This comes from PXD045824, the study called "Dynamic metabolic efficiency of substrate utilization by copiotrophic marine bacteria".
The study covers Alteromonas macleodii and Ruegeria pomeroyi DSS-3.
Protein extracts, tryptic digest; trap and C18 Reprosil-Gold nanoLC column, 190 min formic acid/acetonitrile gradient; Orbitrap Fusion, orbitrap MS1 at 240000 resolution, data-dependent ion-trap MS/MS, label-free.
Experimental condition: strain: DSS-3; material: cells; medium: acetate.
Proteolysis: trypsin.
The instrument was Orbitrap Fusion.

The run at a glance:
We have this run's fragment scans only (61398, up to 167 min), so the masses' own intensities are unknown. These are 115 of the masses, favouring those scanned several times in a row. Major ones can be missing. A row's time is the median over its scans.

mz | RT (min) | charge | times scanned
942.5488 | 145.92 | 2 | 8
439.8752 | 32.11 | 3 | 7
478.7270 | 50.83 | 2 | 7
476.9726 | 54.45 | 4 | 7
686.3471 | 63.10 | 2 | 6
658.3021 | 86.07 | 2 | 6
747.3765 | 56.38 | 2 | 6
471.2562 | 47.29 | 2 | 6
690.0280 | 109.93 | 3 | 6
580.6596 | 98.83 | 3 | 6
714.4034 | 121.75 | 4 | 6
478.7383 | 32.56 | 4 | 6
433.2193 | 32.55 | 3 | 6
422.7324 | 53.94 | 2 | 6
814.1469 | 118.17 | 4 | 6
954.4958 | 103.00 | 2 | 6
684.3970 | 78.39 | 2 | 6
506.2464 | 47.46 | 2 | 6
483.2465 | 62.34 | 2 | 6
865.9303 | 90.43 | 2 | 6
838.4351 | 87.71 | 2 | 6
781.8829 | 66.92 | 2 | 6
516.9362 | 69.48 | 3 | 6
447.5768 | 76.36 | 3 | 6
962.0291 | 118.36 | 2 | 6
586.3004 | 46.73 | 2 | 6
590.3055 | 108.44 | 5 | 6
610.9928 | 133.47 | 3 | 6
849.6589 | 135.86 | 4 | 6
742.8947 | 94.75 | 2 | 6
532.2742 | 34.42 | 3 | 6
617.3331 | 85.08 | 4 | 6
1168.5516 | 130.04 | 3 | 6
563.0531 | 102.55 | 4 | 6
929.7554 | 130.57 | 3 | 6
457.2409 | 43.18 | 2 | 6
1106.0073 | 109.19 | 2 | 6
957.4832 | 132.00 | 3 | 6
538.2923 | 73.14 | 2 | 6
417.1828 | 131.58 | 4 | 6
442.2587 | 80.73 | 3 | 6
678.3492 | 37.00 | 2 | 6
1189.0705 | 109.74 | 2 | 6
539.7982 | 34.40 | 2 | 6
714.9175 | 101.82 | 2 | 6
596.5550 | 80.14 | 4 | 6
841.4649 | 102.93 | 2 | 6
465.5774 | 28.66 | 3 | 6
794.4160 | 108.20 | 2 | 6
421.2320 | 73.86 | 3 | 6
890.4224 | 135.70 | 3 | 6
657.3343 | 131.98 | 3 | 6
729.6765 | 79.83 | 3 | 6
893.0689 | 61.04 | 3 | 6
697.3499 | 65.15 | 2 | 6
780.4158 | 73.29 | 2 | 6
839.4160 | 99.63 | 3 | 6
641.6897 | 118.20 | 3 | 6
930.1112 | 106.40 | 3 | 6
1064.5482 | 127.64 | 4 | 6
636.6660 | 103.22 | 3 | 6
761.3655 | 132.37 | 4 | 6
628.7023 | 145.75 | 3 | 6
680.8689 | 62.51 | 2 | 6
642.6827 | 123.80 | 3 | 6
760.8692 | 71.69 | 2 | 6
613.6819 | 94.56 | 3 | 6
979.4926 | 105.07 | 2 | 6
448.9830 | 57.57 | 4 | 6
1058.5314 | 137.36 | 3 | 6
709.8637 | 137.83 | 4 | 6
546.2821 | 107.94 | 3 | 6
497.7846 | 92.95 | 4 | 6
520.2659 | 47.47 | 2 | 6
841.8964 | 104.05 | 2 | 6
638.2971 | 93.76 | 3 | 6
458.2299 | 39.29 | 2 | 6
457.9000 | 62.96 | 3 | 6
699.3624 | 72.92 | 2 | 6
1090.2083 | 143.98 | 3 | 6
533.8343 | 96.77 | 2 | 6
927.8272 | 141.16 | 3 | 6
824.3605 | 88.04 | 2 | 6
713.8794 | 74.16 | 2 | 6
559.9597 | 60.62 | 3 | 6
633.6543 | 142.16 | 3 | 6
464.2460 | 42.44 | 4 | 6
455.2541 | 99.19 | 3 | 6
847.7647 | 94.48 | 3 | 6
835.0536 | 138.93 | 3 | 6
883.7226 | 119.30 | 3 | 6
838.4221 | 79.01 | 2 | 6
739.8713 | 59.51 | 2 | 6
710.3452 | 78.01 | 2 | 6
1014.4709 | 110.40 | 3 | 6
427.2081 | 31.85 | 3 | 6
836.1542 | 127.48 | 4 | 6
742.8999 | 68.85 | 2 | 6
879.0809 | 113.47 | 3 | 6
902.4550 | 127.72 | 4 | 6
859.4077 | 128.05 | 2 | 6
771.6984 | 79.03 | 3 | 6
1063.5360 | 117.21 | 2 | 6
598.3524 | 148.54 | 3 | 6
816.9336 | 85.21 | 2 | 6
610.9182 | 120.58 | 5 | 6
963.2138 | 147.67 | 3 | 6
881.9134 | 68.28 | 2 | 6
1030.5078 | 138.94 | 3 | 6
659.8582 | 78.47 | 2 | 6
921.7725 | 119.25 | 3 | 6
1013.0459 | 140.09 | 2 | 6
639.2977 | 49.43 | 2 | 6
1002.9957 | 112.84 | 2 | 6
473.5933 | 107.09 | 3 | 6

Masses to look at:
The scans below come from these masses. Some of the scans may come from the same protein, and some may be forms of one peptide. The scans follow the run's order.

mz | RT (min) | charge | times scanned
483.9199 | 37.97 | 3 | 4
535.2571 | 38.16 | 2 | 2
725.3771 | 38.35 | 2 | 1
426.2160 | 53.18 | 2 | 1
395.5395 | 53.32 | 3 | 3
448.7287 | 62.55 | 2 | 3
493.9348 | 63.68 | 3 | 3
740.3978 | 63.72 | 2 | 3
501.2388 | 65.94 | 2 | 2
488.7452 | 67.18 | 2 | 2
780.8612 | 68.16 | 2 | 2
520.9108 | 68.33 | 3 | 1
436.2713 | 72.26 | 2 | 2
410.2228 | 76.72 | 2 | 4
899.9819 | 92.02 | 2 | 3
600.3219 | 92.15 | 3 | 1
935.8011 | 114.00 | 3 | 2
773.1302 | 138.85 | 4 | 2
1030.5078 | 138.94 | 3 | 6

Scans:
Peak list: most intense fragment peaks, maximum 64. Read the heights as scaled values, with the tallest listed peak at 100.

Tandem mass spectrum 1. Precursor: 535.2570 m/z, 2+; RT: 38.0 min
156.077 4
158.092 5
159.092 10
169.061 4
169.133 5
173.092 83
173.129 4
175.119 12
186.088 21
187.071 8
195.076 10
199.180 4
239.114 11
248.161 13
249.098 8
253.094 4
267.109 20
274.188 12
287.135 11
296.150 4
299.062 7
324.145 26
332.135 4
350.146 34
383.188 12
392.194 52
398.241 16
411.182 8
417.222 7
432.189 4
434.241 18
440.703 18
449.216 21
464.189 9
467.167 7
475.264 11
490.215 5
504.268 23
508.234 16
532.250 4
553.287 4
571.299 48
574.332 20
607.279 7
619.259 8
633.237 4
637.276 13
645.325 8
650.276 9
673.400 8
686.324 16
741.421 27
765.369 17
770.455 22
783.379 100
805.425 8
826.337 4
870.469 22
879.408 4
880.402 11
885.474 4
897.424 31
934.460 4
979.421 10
Matches:
1. TANPDHWTK, firm, 99%
Protein: Transketolase (tkt, Q5LSA3)
Ion assignments:
  159.092 immonium W
  173.092 b2
  248.161 y2
  253.094 internal DH
  287.135 b3
  296.150 internal HW-CO
  324.145 internal HW
  350.146 internal PDH
  383.188 y6-H2O^2
  392.194 y6^2
  434.241 y3
  440.703 y7-NH3^2
  449.216 y7^2
  464.189 internal NPDH
  553.287 y4-H2O
  571.299 y4
  637.276 internal PDHWT
  686.324 y5
  765.369 y6-H2O
  783.379 y6
  879.408 y7-H2O
  880.402 y7-NH3
  897.424 y7
Likely co-fragmented peptide: ANDPVVAQTR [z=2] - y1 175.119, b2 186.088, y4 475.264, y5 574.332, y6 673.400, y7 770.455, y8 885.474

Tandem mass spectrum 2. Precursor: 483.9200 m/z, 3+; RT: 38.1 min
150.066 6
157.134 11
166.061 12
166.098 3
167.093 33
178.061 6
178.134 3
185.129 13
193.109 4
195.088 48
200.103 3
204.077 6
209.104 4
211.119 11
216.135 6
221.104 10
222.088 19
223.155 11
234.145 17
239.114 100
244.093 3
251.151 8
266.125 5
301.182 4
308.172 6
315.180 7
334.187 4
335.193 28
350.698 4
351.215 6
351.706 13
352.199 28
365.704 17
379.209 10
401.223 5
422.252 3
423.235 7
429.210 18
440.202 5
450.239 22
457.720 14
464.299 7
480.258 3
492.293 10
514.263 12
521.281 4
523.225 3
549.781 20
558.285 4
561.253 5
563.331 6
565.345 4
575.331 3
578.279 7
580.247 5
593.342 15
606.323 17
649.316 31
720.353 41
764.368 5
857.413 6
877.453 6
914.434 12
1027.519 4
Matches:
1. THIALGHAAQDTSK, firm, 99%
Protein: Transketolase (tkt, Q5LSA3)
Ion assignments:
  157.134 internal IA-CO
  167.093 internal GH-CO
  185.129 internal IA
  195.088 internal GH
  200.103 internal AQ
  209.104 internal HA
  211.119 a2
  216.135 y2-H2O
  221.104 b2-H2O
  223.155 internal HI-CO
  234.145 y2
  239.114 b2
  244.093 internal QD
  251.151 internal HI
  266.125 internal GHA
  308.172 internal LGH
  334.187 b3-H2O
  335.193 y3
  352.199 b3
  365.704 b7^2
  379.209 internal ALGH
  401.223 b8^2
  423.235 b4
  429.210 y8^2
  450.239 y13^3
  457.720 y9^2
  514.263 y10^2
  549.781 y11^2
  558.285 b11^2
  561.253 y5-NH3
  565.345 a6
  575.331 b6-H2O
  578.279 y5
  593.342 b6
  606.323 y12^2
  649.316 y6
  720.353 y7
  857.413 y8
  914.434 y9
  1027.519 y10

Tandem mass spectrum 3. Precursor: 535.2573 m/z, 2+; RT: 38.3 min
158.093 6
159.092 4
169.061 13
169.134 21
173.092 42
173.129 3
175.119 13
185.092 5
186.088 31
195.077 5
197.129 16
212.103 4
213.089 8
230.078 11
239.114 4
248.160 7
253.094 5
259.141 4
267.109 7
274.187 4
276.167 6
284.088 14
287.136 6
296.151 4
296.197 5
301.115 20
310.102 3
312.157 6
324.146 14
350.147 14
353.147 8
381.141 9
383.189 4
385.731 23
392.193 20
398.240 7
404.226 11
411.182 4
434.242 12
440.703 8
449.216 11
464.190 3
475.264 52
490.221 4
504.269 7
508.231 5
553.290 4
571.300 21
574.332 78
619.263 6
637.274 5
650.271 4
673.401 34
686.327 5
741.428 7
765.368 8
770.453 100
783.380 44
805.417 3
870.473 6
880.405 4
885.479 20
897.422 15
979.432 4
Same precursor as scan 1 and at about the same time. Shared peaks include that scan's y2, y3, y4, y5, y6, y6^2, y7 and y7^2.
Matches:
1. TANPDHWTK, firm, 99%
Protein: Transketolase (tkt, Q5LSA3)
Ion assignments:
  159.092 immonium W
  173.092 b2
  248.160 y2
  259.141 a3
  287.136 b3
  350.147 internal PDH
  383.189 y6-H2O^2
  392.193 y6^2
  434.242 y3
  440.703 y7-NH3^2
  449.216 y7^2
  464.190 internal NPDH
  553.290 y4-H2O
  571.300 y4
  637.274 internal PDHWT
  686.327 y5
  765.368 y6-H2O
  783.380 y6
  897.422 y7
Likely co-fragmented peptide: ANDPVVAQTR [z=2] - y1 175.119, b2 186.088, y2 276.167, b3 301.115, y3 404.226, y4 475.264, y5 574.332, y6 673.401, y7 770.453, y8 885.479

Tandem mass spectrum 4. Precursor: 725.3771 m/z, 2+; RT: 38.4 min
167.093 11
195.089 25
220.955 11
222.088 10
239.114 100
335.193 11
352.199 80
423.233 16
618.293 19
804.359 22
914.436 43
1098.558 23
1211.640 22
The same neutral mass as scan 2, in a different charge state and at about the same time. The peaks in common include scan 2's b2, b3, b4, y3 and y9.
Matches:
1. THIALGHAAQDTSK, good, 90%
Protein: Transketolase (tkt, Q5LSA3)
Ion assignments:
  167.093 internal GH-CO
  195.089 internal GH
  239.114 b2
  335.193 y3
  352.199 b3
  423.233 b4
  914.436 y9
  1098.558 y11
  1211.640 y12

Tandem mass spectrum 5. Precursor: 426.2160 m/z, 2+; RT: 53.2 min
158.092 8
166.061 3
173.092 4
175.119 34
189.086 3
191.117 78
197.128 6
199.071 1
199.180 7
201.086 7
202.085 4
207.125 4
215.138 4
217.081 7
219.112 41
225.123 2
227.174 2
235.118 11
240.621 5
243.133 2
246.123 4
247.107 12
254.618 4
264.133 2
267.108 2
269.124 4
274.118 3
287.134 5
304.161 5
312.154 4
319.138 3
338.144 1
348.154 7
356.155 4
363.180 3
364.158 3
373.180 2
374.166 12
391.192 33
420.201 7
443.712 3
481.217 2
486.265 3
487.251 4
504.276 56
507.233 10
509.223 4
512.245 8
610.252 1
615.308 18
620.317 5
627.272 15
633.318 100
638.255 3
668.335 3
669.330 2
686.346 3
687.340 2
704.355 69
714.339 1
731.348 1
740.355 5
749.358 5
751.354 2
Matches:
1. FAELSER, firm, 99%
Protein: Transketolase (tkt, Q5LSA3)
Ion assignments:
  158.092 y1-NH3
  173.092 internal AE-CO
  175.119 y1
  189.086 internal SE-CO
  191.117 a2
  199.071 internal SE-H2O
  201.086 internal AE
  215.138 internal EL-CO
  217.081 internal SE
  219.112 b2
  225.123 internal EL-H2O
  243.133 internal EL
  287.134 y2-NH3
  304.161 y2
  348.154 b3
  373.180 y3-H2O
  374.166 y3-NH3
  391.192 y3
  486.265 y4-H2O
  487.251 y4-NH3
  504.276 y4
  615.308 y5-H2O
  633.318 y5
  686.346 y6-H2O
  704.355 y6

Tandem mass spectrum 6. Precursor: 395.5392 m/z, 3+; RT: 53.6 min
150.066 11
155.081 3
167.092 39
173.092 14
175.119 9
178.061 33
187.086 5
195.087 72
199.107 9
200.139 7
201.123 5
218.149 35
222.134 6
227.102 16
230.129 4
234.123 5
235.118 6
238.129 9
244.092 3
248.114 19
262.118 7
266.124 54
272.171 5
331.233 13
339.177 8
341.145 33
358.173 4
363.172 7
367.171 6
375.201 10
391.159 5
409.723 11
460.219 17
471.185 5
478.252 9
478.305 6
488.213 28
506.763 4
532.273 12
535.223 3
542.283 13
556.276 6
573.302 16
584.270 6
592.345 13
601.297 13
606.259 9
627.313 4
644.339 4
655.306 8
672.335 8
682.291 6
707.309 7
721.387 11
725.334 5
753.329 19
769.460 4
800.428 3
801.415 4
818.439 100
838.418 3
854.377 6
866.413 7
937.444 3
Matches:
1. TAGHPENFLAK, firm, 99%
Protein: Transketolase (tkt, Q5LSA3)
Ion assignments:
  155.081 b2-H2O
  173.092 b2
  200.139 y2-H2O
  201.123 y2-NH3
  218.149 y2
  266.124 internal AGH
  331.233 y3
  339.177 a4
  341.145 internal PEN
  367.171 b4
  375.201 internal NFL
  391.159 internal ENF
  409.723 y7^2
  478.252 y8^2
  478.305 y4
  488.213 internal PENF
  506.763 y9^2
  542.283 y10^2
  592.345 y5
  601.297 internal PENFL
  672.335 internal PENFLA
  707.309 b7
  721.387 y6
  800.428 y7-H2O
  801.415 y7-NH3
  818.439 y7
  854.377 b8

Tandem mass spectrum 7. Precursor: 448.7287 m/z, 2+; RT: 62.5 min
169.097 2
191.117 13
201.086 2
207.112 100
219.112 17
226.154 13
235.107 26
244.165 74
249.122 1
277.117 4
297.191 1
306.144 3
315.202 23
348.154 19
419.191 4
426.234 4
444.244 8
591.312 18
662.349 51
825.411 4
Matches:
1. AYAFEAPK, firm, 99%
Protein: Transketolase (tkt, Q5LSA3)
Ion assignments:
  169.097 internal AP
  191.117 internal AF-CO
  201.086 internal EA
  207.112 a2
  219.112 internal AF
  226.154 y2-H2O
  235.107 b2
  244.165 y2
  249.122 internal FE-CO
  277.117 internal FE
  297.191 y3-H2O
  306.144 b3
  315.202 y3
  348.154 internal AFE
  419.191 internal AFEA
  426.234 y4-H2O
  444.244 y4
  591.312 y5
  662.349 y6
  825.411 y7

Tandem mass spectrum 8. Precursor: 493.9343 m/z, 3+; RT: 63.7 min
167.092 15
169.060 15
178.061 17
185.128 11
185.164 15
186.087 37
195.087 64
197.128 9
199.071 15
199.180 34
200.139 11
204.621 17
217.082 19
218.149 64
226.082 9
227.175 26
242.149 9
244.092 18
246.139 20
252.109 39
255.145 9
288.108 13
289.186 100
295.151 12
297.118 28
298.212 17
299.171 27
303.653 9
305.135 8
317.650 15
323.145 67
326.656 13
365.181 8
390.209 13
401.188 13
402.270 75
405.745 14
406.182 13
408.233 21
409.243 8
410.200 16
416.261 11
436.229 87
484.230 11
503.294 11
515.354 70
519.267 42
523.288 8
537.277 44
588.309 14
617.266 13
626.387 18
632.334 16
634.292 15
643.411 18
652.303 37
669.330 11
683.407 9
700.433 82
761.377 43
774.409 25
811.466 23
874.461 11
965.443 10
Matches:
1. GHGALTDQGQLLAAK, firm, 99%
Protein: Transketolase (tkt, Q5LSA3)
Ion assignments:
  167.092 a2
  185.128 internal AL
  186.087 internal QG
  195.087 b2
  199.071 internal TD-H2O
  199.180 internal LL-CO
  200.139 y2-H2O
  217.082 internal TD
  218.149 y2
  227.175 internal LL
  242.149 internal QL
  244.092 internal DQ
  252.109 b3
  289.186 y3
  295.151 a4
  298.212 internal LLA
  299.171 internal GQL
  305.135 b4-H2O
  317.650 b7-H2O^2
  323.145 b4
  326.656 b7^2
  402.270 y4
  408.233 a5
  436.229 b5
  515.354 y5
  519.267 b6-H2O
  537.277 b6
  626.387 y6-NH3
  634.292 b7-H2O
  643.411 y6
  652.303 b7
  683.407 y7-NH3
  700.433 y7
  811.466 y8-NH3
  965.443 b10

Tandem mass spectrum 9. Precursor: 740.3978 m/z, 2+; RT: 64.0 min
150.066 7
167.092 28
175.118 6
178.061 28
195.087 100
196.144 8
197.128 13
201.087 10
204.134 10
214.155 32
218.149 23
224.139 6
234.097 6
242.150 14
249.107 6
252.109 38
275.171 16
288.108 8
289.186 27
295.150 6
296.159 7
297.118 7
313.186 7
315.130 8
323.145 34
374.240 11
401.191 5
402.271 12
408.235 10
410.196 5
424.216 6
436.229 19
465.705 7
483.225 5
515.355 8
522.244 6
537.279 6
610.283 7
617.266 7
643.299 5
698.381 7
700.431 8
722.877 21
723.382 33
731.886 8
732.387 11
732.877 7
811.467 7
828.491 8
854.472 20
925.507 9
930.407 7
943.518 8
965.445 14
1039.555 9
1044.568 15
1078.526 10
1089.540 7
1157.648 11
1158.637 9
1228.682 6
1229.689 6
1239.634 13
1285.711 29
Same neutral mass as scan 8, in a different charge state and at about the same time. The peaks in common include that scan's b5, b6, b10, y2, y3, y4, y5 and y7.
Matches:
1. GHGALTDQGQLLAAK, firm, 99%
Protein: Transketolase (tkt, Q5LSA3)
Ion assignments:
  167.092 a2
  195.087 b2
  214.155 internal QL-CO
  218.149 y2
  234.097 b3-H2O
  242.150 internal QL
  252.109 b3
  289.186 y3
  295.150 a4
  323.145 b4
  402.271 y4
  408.235 a5
  436.229 b5
  483.225 b10^2
  515.355 y5
  537.279 b6
  700.431 y7
  731.886 precursor-NH3^2
  732.387 precursor-NH3^2+i
  811.467 y8-NH3
  828.491 y8
  925.507 y9-H2O
  943.518 y9
  965.445 b10
  1044.568 y10
  1078.526 b11
  1157.648 y11
  1228.682 y12
  1229.689 y12+i
  1285.711 y13

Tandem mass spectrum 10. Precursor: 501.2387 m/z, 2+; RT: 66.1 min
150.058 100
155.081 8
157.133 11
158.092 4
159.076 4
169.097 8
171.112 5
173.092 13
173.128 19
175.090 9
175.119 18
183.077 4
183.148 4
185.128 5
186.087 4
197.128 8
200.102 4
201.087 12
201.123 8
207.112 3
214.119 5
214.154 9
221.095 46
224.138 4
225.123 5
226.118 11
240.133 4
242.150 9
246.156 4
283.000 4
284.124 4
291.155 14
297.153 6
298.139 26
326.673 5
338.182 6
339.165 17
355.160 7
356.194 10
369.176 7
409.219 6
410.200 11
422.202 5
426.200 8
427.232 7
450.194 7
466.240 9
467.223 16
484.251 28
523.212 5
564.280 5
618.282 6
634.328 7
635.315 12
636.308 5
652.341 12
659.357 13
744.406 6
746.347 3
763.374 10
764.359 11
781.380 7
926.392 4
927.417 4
Matches:
1. QLNAGPAEAM, firm, 99%
Protein: serine-type D-Ala-D-Ala carboxypeptidase (SPO2739, Q5LPW0)
Ion assignments:
  150.058 y1
  155.081 internal GP
  158.092 internal NA-CO
  169.097 internal PA
  173.092 internal AE-CO
  183.077 internal AE-H2O
  186.087 internal NA
  201.087 internal AE
  214.154 a2
  221.095 y2
  224.138 b2-H2O
  225.123 b2-NH3
  226.118 internal AGP
  242.150 b2
  297.153 internal AGPA
  298.139 internal PAE
  338.182 b3-H2O
  339.165 b3-NH3
  355.160 internal GPAE
  356.194 b3
  369.176 internal PAEA
  409.219 b4-H2O
  410.200 b4-NH3
  427.232 b4
  466.240 b5-H2O
  467.223 b5-NH3
  484.251 b5
  564.280 b6-NH3
  634.328 b7-H2O
  635.315 b7-NH3
  652.341 b7
  763.374 b8-H2O
  764.359 b8-NH3
  781.380 b8

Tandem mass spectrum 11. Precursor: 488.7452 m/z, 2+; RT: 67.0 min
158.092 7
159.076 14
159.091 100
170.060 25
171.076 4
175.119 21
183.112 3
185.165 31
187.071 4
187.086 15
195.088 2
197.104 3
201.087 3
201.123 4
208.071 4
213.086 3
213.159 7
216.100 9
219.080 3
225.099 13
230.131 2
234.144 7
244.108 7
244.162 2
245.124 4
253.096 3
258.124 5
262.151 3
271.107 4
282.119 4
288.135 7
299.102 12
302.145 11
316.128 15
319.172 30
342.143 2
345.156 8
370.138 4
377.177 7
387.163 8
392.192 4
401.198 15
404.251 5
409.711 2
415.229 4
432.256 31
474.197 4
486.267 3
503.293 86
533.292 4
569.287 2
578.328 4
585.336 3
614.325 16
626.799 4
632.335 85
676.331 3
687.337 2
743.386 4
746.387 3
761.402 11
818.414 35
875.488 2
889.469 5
Matches:
1. SAWEAIGSR, firm, 99%
Protein: Transketolase (tkt, Q5LSA3)
Ion assignments:
  158.092 y1-NH3
  159.076 b2
  159.091 immonium W
  175.119 y1
  201.087 internal EA
  245.124 y2-NH3
  258.124 internal AW
  262.151 y2
  288.135 internal WE-CO
  302.145 y3-NH3
  316.128 internal WE
  319.172 y3
  345.156 b3
  387.163 internal AWE
  401.198 y7-NH3^2
  409.711 y7^2
  415.229 y4-NH3
  432.256 y4
  474.197 b4
  486.267 y5-NH3
  503.293 y5
  614.325 y6-H2O
  632.335 y6
  818.414 y7

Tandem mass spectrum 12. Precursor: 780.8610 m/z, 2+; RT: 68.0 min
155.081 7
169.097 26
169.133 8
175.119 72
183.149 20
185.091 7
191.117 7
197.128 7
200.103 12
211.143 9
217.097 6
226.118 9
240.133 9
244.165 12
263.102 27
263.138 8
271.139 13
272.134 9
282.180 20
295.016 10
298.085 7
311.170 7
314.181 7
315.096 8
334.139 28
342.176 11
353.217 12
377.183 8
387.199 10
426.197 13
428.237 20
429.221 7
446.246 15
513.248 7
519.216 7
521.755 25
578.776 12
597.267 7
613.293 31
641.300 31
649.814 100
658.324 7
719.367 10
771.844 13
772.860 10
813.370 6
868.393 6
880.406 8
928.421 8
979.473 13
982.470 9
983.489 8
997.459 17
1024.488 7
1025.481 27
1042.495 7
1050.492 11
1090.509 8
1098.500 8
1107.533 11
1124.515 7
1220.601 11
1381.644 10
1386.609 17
Matches:
1. FDAANPTWPDRDR, firm, 99%
Protein: Transketolase (tkt, Q5LSA3)
Ion assignments:
  175.119 y1
  263.102 b2
  272.134 y2-H2O
  334.139 b3
  428.237 y3-H2O
  429.221 y3-NH3
  446.246 y3
  519.216 b5
  521.755 y8^2
  578.776 y9^2
  597.267 internal PTWPD
  641.300 y5-NH3
  649.814 y11^2
  658.324 y5
  928.421 y7-NH3
  1024.488 y8-H2O
  1025.481 y8-NH3
  1042.495 y8
  1386.609 b12
Likely co-fragmented peptide: APAPIAAPVNDPPMHGAKPADTPSAEPEPDR [z=4] - b2 169.097, b3 240.133, y3 387.199, y5 613.293, y7 813.370, y9 997.459, y10 1098.500

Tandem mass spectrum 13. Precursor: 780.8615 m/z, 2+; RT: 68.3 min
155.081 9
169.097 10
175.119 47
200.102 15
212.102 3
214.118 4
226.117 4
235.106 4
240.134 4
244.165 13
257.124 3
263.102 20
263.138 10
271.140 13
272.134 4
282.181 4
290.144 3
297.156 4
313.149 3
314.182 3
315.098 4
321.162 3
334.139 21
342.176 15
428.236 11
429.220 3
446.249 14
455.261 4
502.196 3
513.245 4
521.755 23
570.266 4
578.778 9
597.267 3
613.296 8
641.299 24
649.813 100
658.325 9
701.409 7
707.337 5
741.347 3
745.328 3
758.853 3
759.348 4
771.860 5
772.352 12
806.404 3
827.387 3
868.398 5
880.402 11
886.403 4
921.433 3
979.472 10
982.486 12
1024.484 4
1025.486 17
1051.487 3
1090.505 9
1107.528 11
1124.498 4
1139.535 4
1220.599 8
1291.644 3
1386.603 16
The same precursor as scan 12 and at about the same time. The peaks in common include that scan's b3, b12, y1, y3, y5, y8^2, y9^2 and y11^2.
Matches:
1. FDAANPTWPDRDR, firm, 99%
Protein: Transketolase (tkt, Q5LSA3)
Ion assignments:
  175.119 y1
  212.102 internal NP
  235.106 a2
  257.124 internal AAN
  263.102 b2
  272.134 y2-H2O
  290.144 y2
  313.149 internal NPT
  334.139 b3
  428.236 y3-H2O
  429.220 y3-NH3
  446.249 y3
  502.196 b5-NH3
  513.245 y8-NH3^2
  521.755 y8^2
  570.266 y9-NH3^2
  578.778 y9^2
  597.267 internal PTWPD
  641.299 y5-NH3
  649.813 y11^2
  658.325 y5
  771.860 precursor-H2O^2
  772.352 precursor-NH3^2
  1024.484 y8-H2O
  1025.486 y8-NH3
  1386.603 b12

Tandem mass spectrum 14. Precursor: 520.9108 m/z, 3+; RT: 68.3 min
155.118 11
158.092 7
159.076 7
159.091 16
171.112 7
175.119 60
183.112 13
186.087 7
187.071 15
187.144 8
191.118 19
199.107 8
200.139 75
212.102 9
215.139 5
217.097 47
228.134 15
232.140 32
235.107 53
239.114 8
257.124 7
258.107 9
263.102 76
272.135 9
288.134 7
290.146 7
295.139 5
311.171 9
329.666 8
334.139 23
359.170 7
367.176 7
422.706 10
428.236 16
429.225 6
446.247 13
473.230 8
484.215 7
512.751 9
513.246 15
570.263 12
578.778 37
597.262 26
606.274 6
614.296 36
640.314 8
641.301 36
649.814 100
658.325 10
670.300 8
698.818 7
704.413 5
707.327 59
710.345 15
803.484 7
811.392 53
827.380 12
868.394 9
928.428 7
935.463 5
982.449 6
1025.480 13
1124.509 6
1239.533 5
The same neutral mass as scan 13, in a different charge state and at about the same time. Shared peaks include that scan's b2, b3, y1, y2, y3, y5, y9^2 and y11^2.
Matches:
1. FDAANPTWPDRDR, firm, 99%
Protein: Transketolase (tkt, Q5LSA3)
Ion assignments:
  158.092 y1-NH3
  159.076 internal DA-CO
  159.091 immonium W
  171.112 internal PT-CO
  175.119 y1
  186.087 internal AN
  187.071 internal DA
  199.107 internal PT
  212.102 internal NP
  235.107 a2
  257.124 internal AAN
  258.107 internal DAA
  263.102 b2
  272.135 y2-H2O
  288.134 internal TW
  290.146 y2
  329.666 y5^2
  334.139 b3
  422.706 y6^2
  428.236 y3-H2O
  446.247 y3
  473.230 y7^2
  484.215 internal PDRD
  512.751 y8-H2O^2
  513.246 y8-NH3^2
  570.263 y9-NH3^2
  578.778 y9^2
  597.262 internal PTWPD
  614.296 y10^2
  640.314 y5-H2O
  641.301 y5-NH3
  649.814 y11^2
  658.325 y5
  698.818 y12-NH3^2
  707.327 y12^2
  827.380 y6-NH3
  928.428 y7-NH3
  982.449 b9-H2O
  1025.480 y8-NH3

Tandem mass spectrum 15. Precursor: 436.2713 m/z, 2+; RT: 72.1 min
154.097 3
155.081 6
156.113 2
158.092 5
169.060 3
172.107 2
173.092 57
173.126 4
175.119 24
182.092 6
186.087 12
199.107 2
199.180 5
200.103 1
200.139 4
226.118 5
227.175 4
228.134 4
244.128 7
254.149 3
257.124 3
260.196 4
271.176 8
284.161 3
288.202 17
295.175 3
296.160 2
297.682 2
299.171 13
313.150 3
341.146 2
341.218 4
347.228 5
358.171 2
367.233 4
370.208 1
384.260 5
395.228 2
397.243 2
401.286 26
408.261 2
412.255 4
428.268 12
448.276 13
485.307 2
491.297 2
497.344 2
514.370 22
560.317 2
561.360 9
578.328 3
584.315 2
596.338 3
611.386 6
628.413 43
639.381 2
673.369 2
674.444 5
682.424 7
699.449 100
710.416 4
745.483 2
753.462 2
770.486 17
Matches:
1. TAANLLLR, firm, 99%
Protein: serine-type D-Ala-D-Ala carboxypeptidase (SPO2739, Q5LPW0)
Ion assignments:
  155.081 b2-H2O
  158.092 y1-NH3
  173.092 b2
  175.119 y1
  186.087 internal AN
  199.180 internal LL-CO
  200.139 internal NL-CO
  226.118 b3-H2O
  227.175 internal LL
  228.134 internal NL
  244.128 b3
  257.124 internal AAN
  271.176 y2-NH3
  288.202 y2
  299.171 internal ANL
  341.146 b4-NH3
  341.218 internal NLL
  358.171 b4
  370.208 internal AANL
  384.260 y3-NH3
  401.286 y3
  412.255 internal ANLL
  497.344 y4-NH3
  514.370 y4
  611.386 y5-NH3
  628.413 y5
  682.424 y6-NH3
  699.449 y6
  753.462 y7-NH3
  770.486 y7

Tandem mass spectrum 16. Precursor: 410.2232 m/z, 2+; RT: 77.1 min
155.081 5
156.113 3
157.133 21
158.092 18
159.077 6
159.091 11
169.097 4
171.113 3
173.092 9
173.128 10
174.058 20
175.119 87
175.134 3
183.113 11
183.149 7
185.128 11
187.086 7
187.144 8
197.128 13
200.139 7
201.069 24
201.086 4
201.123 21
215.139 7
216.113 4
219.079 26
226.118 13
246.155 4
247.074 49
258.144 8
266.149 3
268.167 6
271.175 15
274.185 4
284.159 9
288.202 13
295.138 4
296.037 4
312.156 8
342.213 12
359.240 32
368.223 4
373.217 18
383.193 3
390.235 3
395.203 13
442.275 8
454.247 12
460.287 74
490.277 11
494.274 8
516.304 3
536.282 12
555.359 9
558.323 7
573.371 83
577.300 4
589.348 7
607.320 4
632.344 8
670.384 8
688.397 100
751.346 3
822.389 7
Matches:
1. MDLTALR, firm, 99%
Protein: Transketolase (tkt, Q5LSA3)
Ion assignments:
  155.081 internal TA-H2O
  157.133 internal AL-CO
  158.092 y1-NH3
  173.092 internal TA
  175.119 y1
  185.128 internal AL
  187.144 internal LT-CO
  197.128 internal LT-H2O
  215.139 internal LT
  219.079 a2
  247.074 b2
  271.175 y2-NH3
  288.202 y2
  342.213 y3-NH3
  359.240 y3
  442.275 y4-H2O
  460.287 y4
  555.359 y5-H2O
  573.371 y5
  670.384 y6-H2O
  688.397 y6

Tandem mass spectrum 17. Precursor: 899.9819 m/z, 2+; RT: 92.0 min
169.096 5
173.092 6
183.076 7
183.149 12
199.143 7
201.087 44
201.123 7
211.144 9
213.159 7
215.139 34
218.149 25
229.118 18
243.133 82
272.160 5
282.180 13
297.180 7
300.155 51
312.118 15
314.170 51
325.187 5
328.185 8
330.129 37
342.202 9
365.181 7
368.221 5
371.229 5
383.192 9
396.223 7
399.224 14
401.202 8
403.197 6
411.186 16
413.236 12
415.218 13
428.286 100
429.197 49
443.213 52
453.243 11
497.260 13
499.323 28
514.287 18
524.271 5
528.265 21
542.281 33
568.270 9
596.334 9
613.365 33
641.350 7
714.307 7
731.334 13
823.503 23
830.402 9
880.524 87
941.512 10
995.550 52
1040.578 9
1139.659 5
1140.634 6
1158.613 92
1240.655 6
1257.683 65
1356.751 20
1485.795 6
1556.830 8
Matches:
1. IEAEVVYDGPINAPIAK, firm, 99%
Protein: serine-type D-Ala-D-Ala carboxypeptidase (SPO2739, Q5LPW0)
Ion assignments:
  169.096 internal AP
  173.092 internal EA-CO
  183.076 internal EA-H2O
  183.149 internal PI-CO
  199.143 internal VV
  201.087 internal EA
  201.123 y2-NH3
  211.144 internal PI
  215.139 a2
  218.149 y2
  229.118 internal EV
  243.133 b2
  282.180 internal API
  300.155 internal AEV
  312.118 internal EAE-H2O
  314.170 b3
  325.187 internal PIN
  328.185 internal EVV
  330.129 internal EAE
  383.192 internal DGPI
  396.223 internal PINA
  399.224 internal AEVV
  415.218 a4
  428.286 y4
  429.197 internal EAEV
  443.213 b4
  499.323 y5
  514.287 a5
  524.271 b5-H2O
  542.281 b5
  596.334 y6-NH3
  613.365 y6
  641.350 b6
  823.503 y8
  880.524 y9
  995.550 y10
  1158.613 y11
  1240.655 y12-NH3
  1257.683 y12
  1356.751 y13
  1485.795 y14
  1556.830 y15

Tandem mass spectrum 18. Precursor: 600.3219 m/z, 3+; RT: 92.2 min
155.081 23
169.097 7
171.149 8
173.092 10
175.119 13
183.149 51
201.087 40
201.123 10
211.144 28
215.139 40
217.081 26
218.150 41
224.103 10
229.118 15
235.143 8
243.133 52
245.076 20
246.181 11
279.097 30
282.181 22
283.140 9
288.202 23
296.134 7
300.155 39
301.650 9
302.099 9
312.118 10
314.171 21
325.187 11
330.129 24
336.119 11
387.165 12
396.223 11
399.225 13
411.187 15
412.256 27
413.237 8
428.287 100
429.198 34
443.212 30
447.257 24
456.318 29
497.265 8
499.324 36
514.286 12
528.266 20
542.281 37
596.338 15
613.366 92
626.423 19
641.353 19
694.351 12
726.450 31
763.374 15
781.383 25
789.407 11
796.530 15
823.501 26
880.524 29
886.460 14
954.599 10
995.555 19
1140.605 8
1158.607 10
The same neutral mass as scan 17, at another charge and at about the same time. Recurring here: that scan's y2, y4, y5, y6, y8, y9, y10 and y11.
Matches:
1. IEAEVVYDGPINAPIAK, firm, 99%
Protein: serine-type D-Ala-D-Ala carboxypeptidase (SPO2739, Q5LPW0)
Ion assignments:
  155.081 internal GP
  169.097 internal AP
  173.092 internal EA-CO
  183.149 internal PI-CO
  201.087 internal EA
  201.123 y2-NH3
  211.144 internal PI
  215.139 a2
  218.150 y2
  229.118 internal EV
  243.133 b2
  279.097 internal YD
  282.181 internal API
  283.140 internal NAP
  300.155 internal AEV
  312.118 internal EAE-H2O
  314.171 b3
  325.187 internal PIN
  330.129 internal EAE
  336.119 internal YDG
  396.223 internal PINA
  399.225 internal AEVV
  412.256 y8^2
  428.287 y4
  429.198 internal EAEV
  443.212 b4
  499.324 y5
  514.286 a5
  542.281 b5
  596.338 y6-NH3
  613.366 y6
  641.353 b6
  726.450 y7
  823.501 y8
  880.524 y9
  995.555 y10
  1140.605 y11-H2O
  1158.607 y11

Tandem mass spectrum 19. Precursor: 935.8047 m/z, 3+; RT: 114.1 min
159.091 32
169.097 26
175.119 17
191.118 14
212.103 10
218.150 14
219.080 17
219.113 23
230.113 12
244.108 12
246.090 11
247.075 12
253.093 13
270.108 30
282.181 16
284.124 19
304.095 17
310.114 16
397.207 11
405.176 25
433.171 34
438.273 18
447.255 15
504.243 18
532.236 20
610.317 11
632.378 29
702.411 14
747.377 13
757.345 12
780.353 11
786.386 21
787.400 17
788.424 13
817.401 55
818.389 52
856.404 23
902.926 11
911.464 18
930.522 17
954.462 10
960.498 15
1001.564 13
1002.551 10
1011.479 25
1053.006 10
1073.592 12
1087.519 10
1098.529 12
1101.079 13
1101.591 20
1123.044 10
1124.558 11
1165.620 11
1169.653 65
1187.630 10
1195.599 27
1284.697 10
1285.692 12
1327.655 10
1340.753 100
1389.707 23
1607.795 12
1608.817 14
Matches:
1. FAASGWHVIEIDGHDPAAIDAALTQAK picked at isotope +1, firm, 99%
Protein: Transketolase (tkt, Q5LSA3)
Ion assignments:
  159.091 immonium W
  191.118 a2
  212.103 internal AAS-H2O
  218.150 y2
  219.113 b2
  230.113 internal AAS
  284.124 internal DPA
  310.114 internal DGH
  447.255 y4
  702.411 y7
  757.345 b7
  818.389 b15^2
  856.404 b8
  930.522 y9
  1001.564 y10
  1087.519 b21^2
  1098.529 b10
  1123.044 b22^2
  1169.653 y12
  1284.697 y13
  1285.692 y13+i

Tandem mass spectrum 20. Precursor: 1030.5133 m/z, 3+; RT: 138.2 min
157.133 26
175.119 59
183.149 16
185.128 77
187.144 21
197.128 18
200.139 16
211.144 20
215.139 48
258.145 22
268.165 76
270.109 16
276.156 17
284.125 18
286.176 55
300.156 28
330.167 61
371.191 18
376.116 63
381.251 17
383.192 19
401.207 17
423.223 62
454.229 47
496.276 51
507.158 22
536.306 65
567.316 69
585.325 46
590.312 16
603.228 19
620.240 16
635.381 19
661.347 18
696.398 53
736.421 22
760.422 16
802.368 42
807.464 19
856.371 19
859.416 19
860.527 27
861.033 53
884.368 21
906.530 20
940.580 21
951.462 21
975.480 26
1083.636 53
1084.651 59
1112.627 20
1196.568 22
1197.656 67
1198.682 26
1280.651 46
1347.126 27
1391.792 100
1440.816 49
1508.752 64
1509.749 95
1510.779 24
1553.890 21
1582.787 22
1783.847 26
Matches:
1. ALTLDAIAAANSGHSGMPMGMADVATVLFEK, good, 90%
Protein: Transketolase (tkt, Q5LSA3)
Ion assignments:
  157.133 a2
  185.128 b2
  187.144 internal LT-CO
  197.128 internal LT-H2O
  215.139 internal LT
  258.145 y2-H2O
  268.165 b3-H2O
  276.156 y2
  286.176 b3
  300.156 internal LDA
  330.167 internal TLD
  371.191 internal DAIA
  381.251 b4-H2O
  401.207 internal TLDA
  423.223 y3
  496.276 b5-H2O
  536.306 y4
  567.316 b6-H2O
  585.325 b6
  603.228 internal PMGMAD
  635.381 y5
  736.421 y6
  807.464 y7
  906.530 y8
  1196.568 y24^2
  1280.651 y12
  1508.752 y14
  1509.749 y30^2
  1783.847 y17

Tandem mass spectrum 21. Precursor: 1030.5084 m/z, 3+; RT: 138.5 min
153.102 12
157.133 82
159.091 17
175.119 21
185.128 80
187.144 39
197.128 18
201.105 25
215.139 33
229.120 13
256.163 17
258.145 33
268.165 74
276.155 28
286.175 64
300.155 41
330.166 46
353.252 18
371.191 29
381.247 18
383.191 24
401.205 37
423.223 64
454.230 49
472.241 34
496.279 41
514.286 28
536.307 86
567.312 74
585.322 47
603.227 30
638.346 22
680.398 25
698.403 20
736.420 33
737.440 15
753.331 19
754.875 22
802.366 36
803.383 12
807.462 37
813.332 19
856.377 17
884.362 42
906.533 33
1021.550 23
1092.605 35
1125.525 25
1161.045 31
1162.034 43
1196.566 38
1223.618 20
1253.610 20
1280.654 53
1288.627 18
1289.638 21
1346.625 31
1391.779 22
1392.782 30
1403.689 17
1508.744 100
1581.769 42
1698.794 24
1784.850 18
Same precursor as scan 20 and at about the same time. Recurring here: that scan's y3, y4, y6, y7, y8, y12, y14 and y24^2.
Matches:
1. ALTLDAIAAANSGHSGMPMGMADVATVLFEK, firm, 99%
Protein: Transketolase (tkt, Q5LSA3)
Ion assignments:
  157.133 a2
  185.128 b2
  187.144 internal LT-CO
  197.128 internal LT-H2O
  215.139 internal LT
  229.120 internal LD
  256.163 internal AIA
  258.145 y2-H2O
  268.165 b3-H2O
  276.155 y2
  286.175 b3
  300.155 internal LDA
  330.166 internal TLD
  371.191 internal DAIA
  381.247 b4-H2O
  401.205 internal TLDA
  423.223 y3
  496.279 b5-H2O
  514.286 b5
  536.307 y4
  567.312 b6-H2O
  585.322 b6
  603.227 internal PMGMAD
  680.398 b7-H2O
  698.403 b7
  736.420 y6
  754.875 y14^2
  807.462 y7
  906.533 y8
  1021.550 y9
  1092.605 y10
  1125.525 y22^2
  1161.045 y23^2
  1196.566 y24^2
  1223.618 y11
  1280.654 y12
  1288.627 y26^2
  1289.638 b14-NH3
  1508.744 y14
  1581.769 b17

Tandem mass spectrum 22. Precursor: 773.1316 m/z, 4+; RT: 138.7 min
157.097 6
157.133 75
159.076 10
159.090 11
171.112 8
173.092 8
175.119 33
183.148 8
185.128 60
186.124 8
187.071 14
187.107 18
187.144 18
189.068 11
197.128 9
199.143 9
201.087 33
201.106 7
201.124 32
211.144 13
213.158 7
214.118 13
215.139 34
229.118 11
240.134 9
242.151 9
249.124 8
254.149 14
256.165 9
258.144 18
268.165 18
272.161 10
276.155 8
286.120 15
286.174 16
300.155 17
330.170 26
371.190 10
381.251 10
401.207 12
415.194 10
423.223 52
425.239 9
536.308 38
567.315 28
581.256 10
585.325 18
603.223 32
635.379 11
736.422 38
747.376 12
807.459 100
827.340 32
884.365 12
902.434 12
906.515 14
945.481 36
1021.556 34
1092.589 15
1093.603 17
Same neutral mass as scan 21, in a different charge state and at about the same time. Recurring here: scan 21's b6, y2, y3, y4, y6, y7, y9 and y10.
Matches:
1. ALTLDAIAAANSGHSGMPMGMADVATVLFEK, good, 90%
Protein: Transketolase (tkt, Q5LSA3)
Ion assignments:
  157.133 a2
  159.076 internal DA-CO
  171.112 internal VA
  173.092 internal AT
  185.128 b2
  187.071 internal DA
  187.144 internal LT-CO
  189.068 internal GM
  197.128 internal LT-H2O
  201.124 internal TV
  213.158 internal VL
  214.118 internal AAA
  215.139 internal LT
  229.118 internal LD
  254.149 internal VAT-H2O
  256.165 internal AIA
  258.144 y2-H2O
  268.165 b3-H2O
  272.161 internal VAT
  276.155 y2
  286.120 internal GMP
  286.174 b3
  300.155 internal LDA
  371.190 internal DAIA
  381.251 b4-H2O
  423.223 y3
  536.308 y4
  567.315 b6-H2O
  585.325 b6
  603.223 internal PMGMAD
  635.379 y5
  736.422 y6
  807.459 y7
  1021.556 y9
  1092.589 y10

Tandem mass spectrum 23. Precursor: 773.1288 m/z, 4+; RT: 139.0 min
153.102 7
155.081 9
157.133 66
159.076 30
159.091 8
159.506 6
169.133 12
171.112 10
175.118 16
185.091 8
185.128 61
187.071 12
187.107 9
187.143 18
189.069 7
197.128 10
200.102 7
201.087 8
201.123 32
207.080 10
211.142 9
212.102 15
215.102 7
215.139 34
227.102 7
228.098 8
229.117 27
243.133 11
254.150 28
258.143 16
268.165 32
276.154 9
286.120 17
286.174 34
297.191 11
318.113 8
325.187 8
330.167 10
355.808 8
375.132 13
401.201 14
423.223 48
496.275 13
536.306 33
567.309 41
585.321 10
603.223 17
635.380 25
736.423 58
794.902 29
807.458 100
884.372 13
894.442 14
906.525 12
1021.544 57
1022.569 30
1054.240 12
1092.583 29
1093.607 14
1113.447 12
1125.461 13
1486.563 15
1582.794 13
The same precursor as scan 22 and at about the same time. Recurring here: scan 22's y2, y3, y4, y5, y6, y7, y9 and y10.
Matches:
1. ALTLDAIAAANSGHSGMPMGMADVATVLFEK, good, 90%
Protein: Transketolase (tkt, Q5LSA3)
Ion assignments:
  157.133 a2
  159.076 internal DA-CO
  171.112 internal VA
  185.128 b2
  187.071 internal DA
  187.107 internal DV-CO
  187.143 internal LT-CO
  189.069 internal GM
  197.128 internal LT-H2O
  201.123 internal TV
  215.102 internal DV
  215.139 internal LT
  229.117 internal LD
  258.143 y2-H2O
  268.165 b3-H2O
  276.154 y2
  286.120 internal GMP
  286.174 b3
  318.113 internal MAD
  330.167 internal TLD
  375.132 internal GMAD
  401.201 internal TLDA
  423.223 y3
  496.275 b5-H2O
  536.306 y4
  567.309 b6-H2O
  585.321 b6
  603.223 internal PMGMAD
  635.380 y5
  736.423 y6
  807.458 y7
  906.525 y8
  1021.544 y9
  1092.583 y10

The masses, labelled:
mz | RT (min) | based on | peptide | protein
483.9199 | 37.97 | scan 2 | THIALGHAAQDTSK | tkt
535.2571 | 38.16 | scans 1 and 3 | TANPDHWTK | tkt
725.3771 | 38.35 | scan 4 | THIALGHAAQDTSK | tkt
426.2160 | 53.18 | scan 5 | FAELSER | tkt
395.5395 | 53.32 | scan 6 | TAGHPENFLAK | tkt
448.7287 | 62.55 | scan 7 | AYAFEAPK | tkt
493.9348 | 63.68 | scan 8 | GHGALTDQGQLLAAK | tkt
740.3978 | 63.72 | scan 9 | GHGALTDQGQLLAAK | tkt
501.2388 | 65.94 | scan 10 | QLNAGPAEAM | serine-type D-Ala-D-Ala carboxypeptidase (Q5LPW0)
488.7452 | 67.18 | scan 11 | SAWEAIGSR | tkt
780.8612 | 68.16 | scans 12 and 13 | FDAANPTWPDRDR | tkt
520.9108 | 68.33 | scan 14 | FDAANPTWPDRDR | tkt
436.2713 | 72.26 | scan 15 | TAANLLLR | serine-type D-Ala-D-Ala carboxypeptidase (Q5LPW0)
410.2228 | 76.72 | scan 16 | MDLTALR | tkt
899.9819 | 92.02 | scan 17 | IEAEVVYDGPINAPIAK | serine-type D-Ala-D-Ala carboxypeptidase (Q5LPW0)
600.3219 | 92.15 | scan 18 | IEAEVVYDGPINAPIAK | serine-type D-Ala-D-Ala carboxypeptidase (Q5LPW0)
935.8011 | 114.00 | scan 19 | FAASGWHVIEIDGHDPAAIDAALTQAK picked at isotope +1 | tkt
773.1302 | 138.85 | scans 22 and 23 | ALTLDAIAAANSGHSGMPMGMADVATVLFEK | tkt
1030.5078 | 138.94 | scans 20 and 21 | ALTLDAIAAANSGHSGMPMGMADVATVLFEK | tkt

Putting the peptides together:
- Scans 1, 2, 3, 4, 5, 6, 7, 8, 9, 11, 12, 13, 14, 16, 19, 20, 21, 22 and 23: 11 peptides of Transketolase (tkt, Q5LSA3). These scans cover residues 1-16, 22-52, 56-68, 107-117, 212-238, 250-278, 296-304, 316-322 and 330-337 of its 673 residues.
- Scans 10, 15, 17 and 18: 3 peptides of serine-type D-Ala-D-Ala carboxypeptidase (SPO2739, Q5LPW0). These scans cover residues 317-333 and 371-388 of its 388 residues.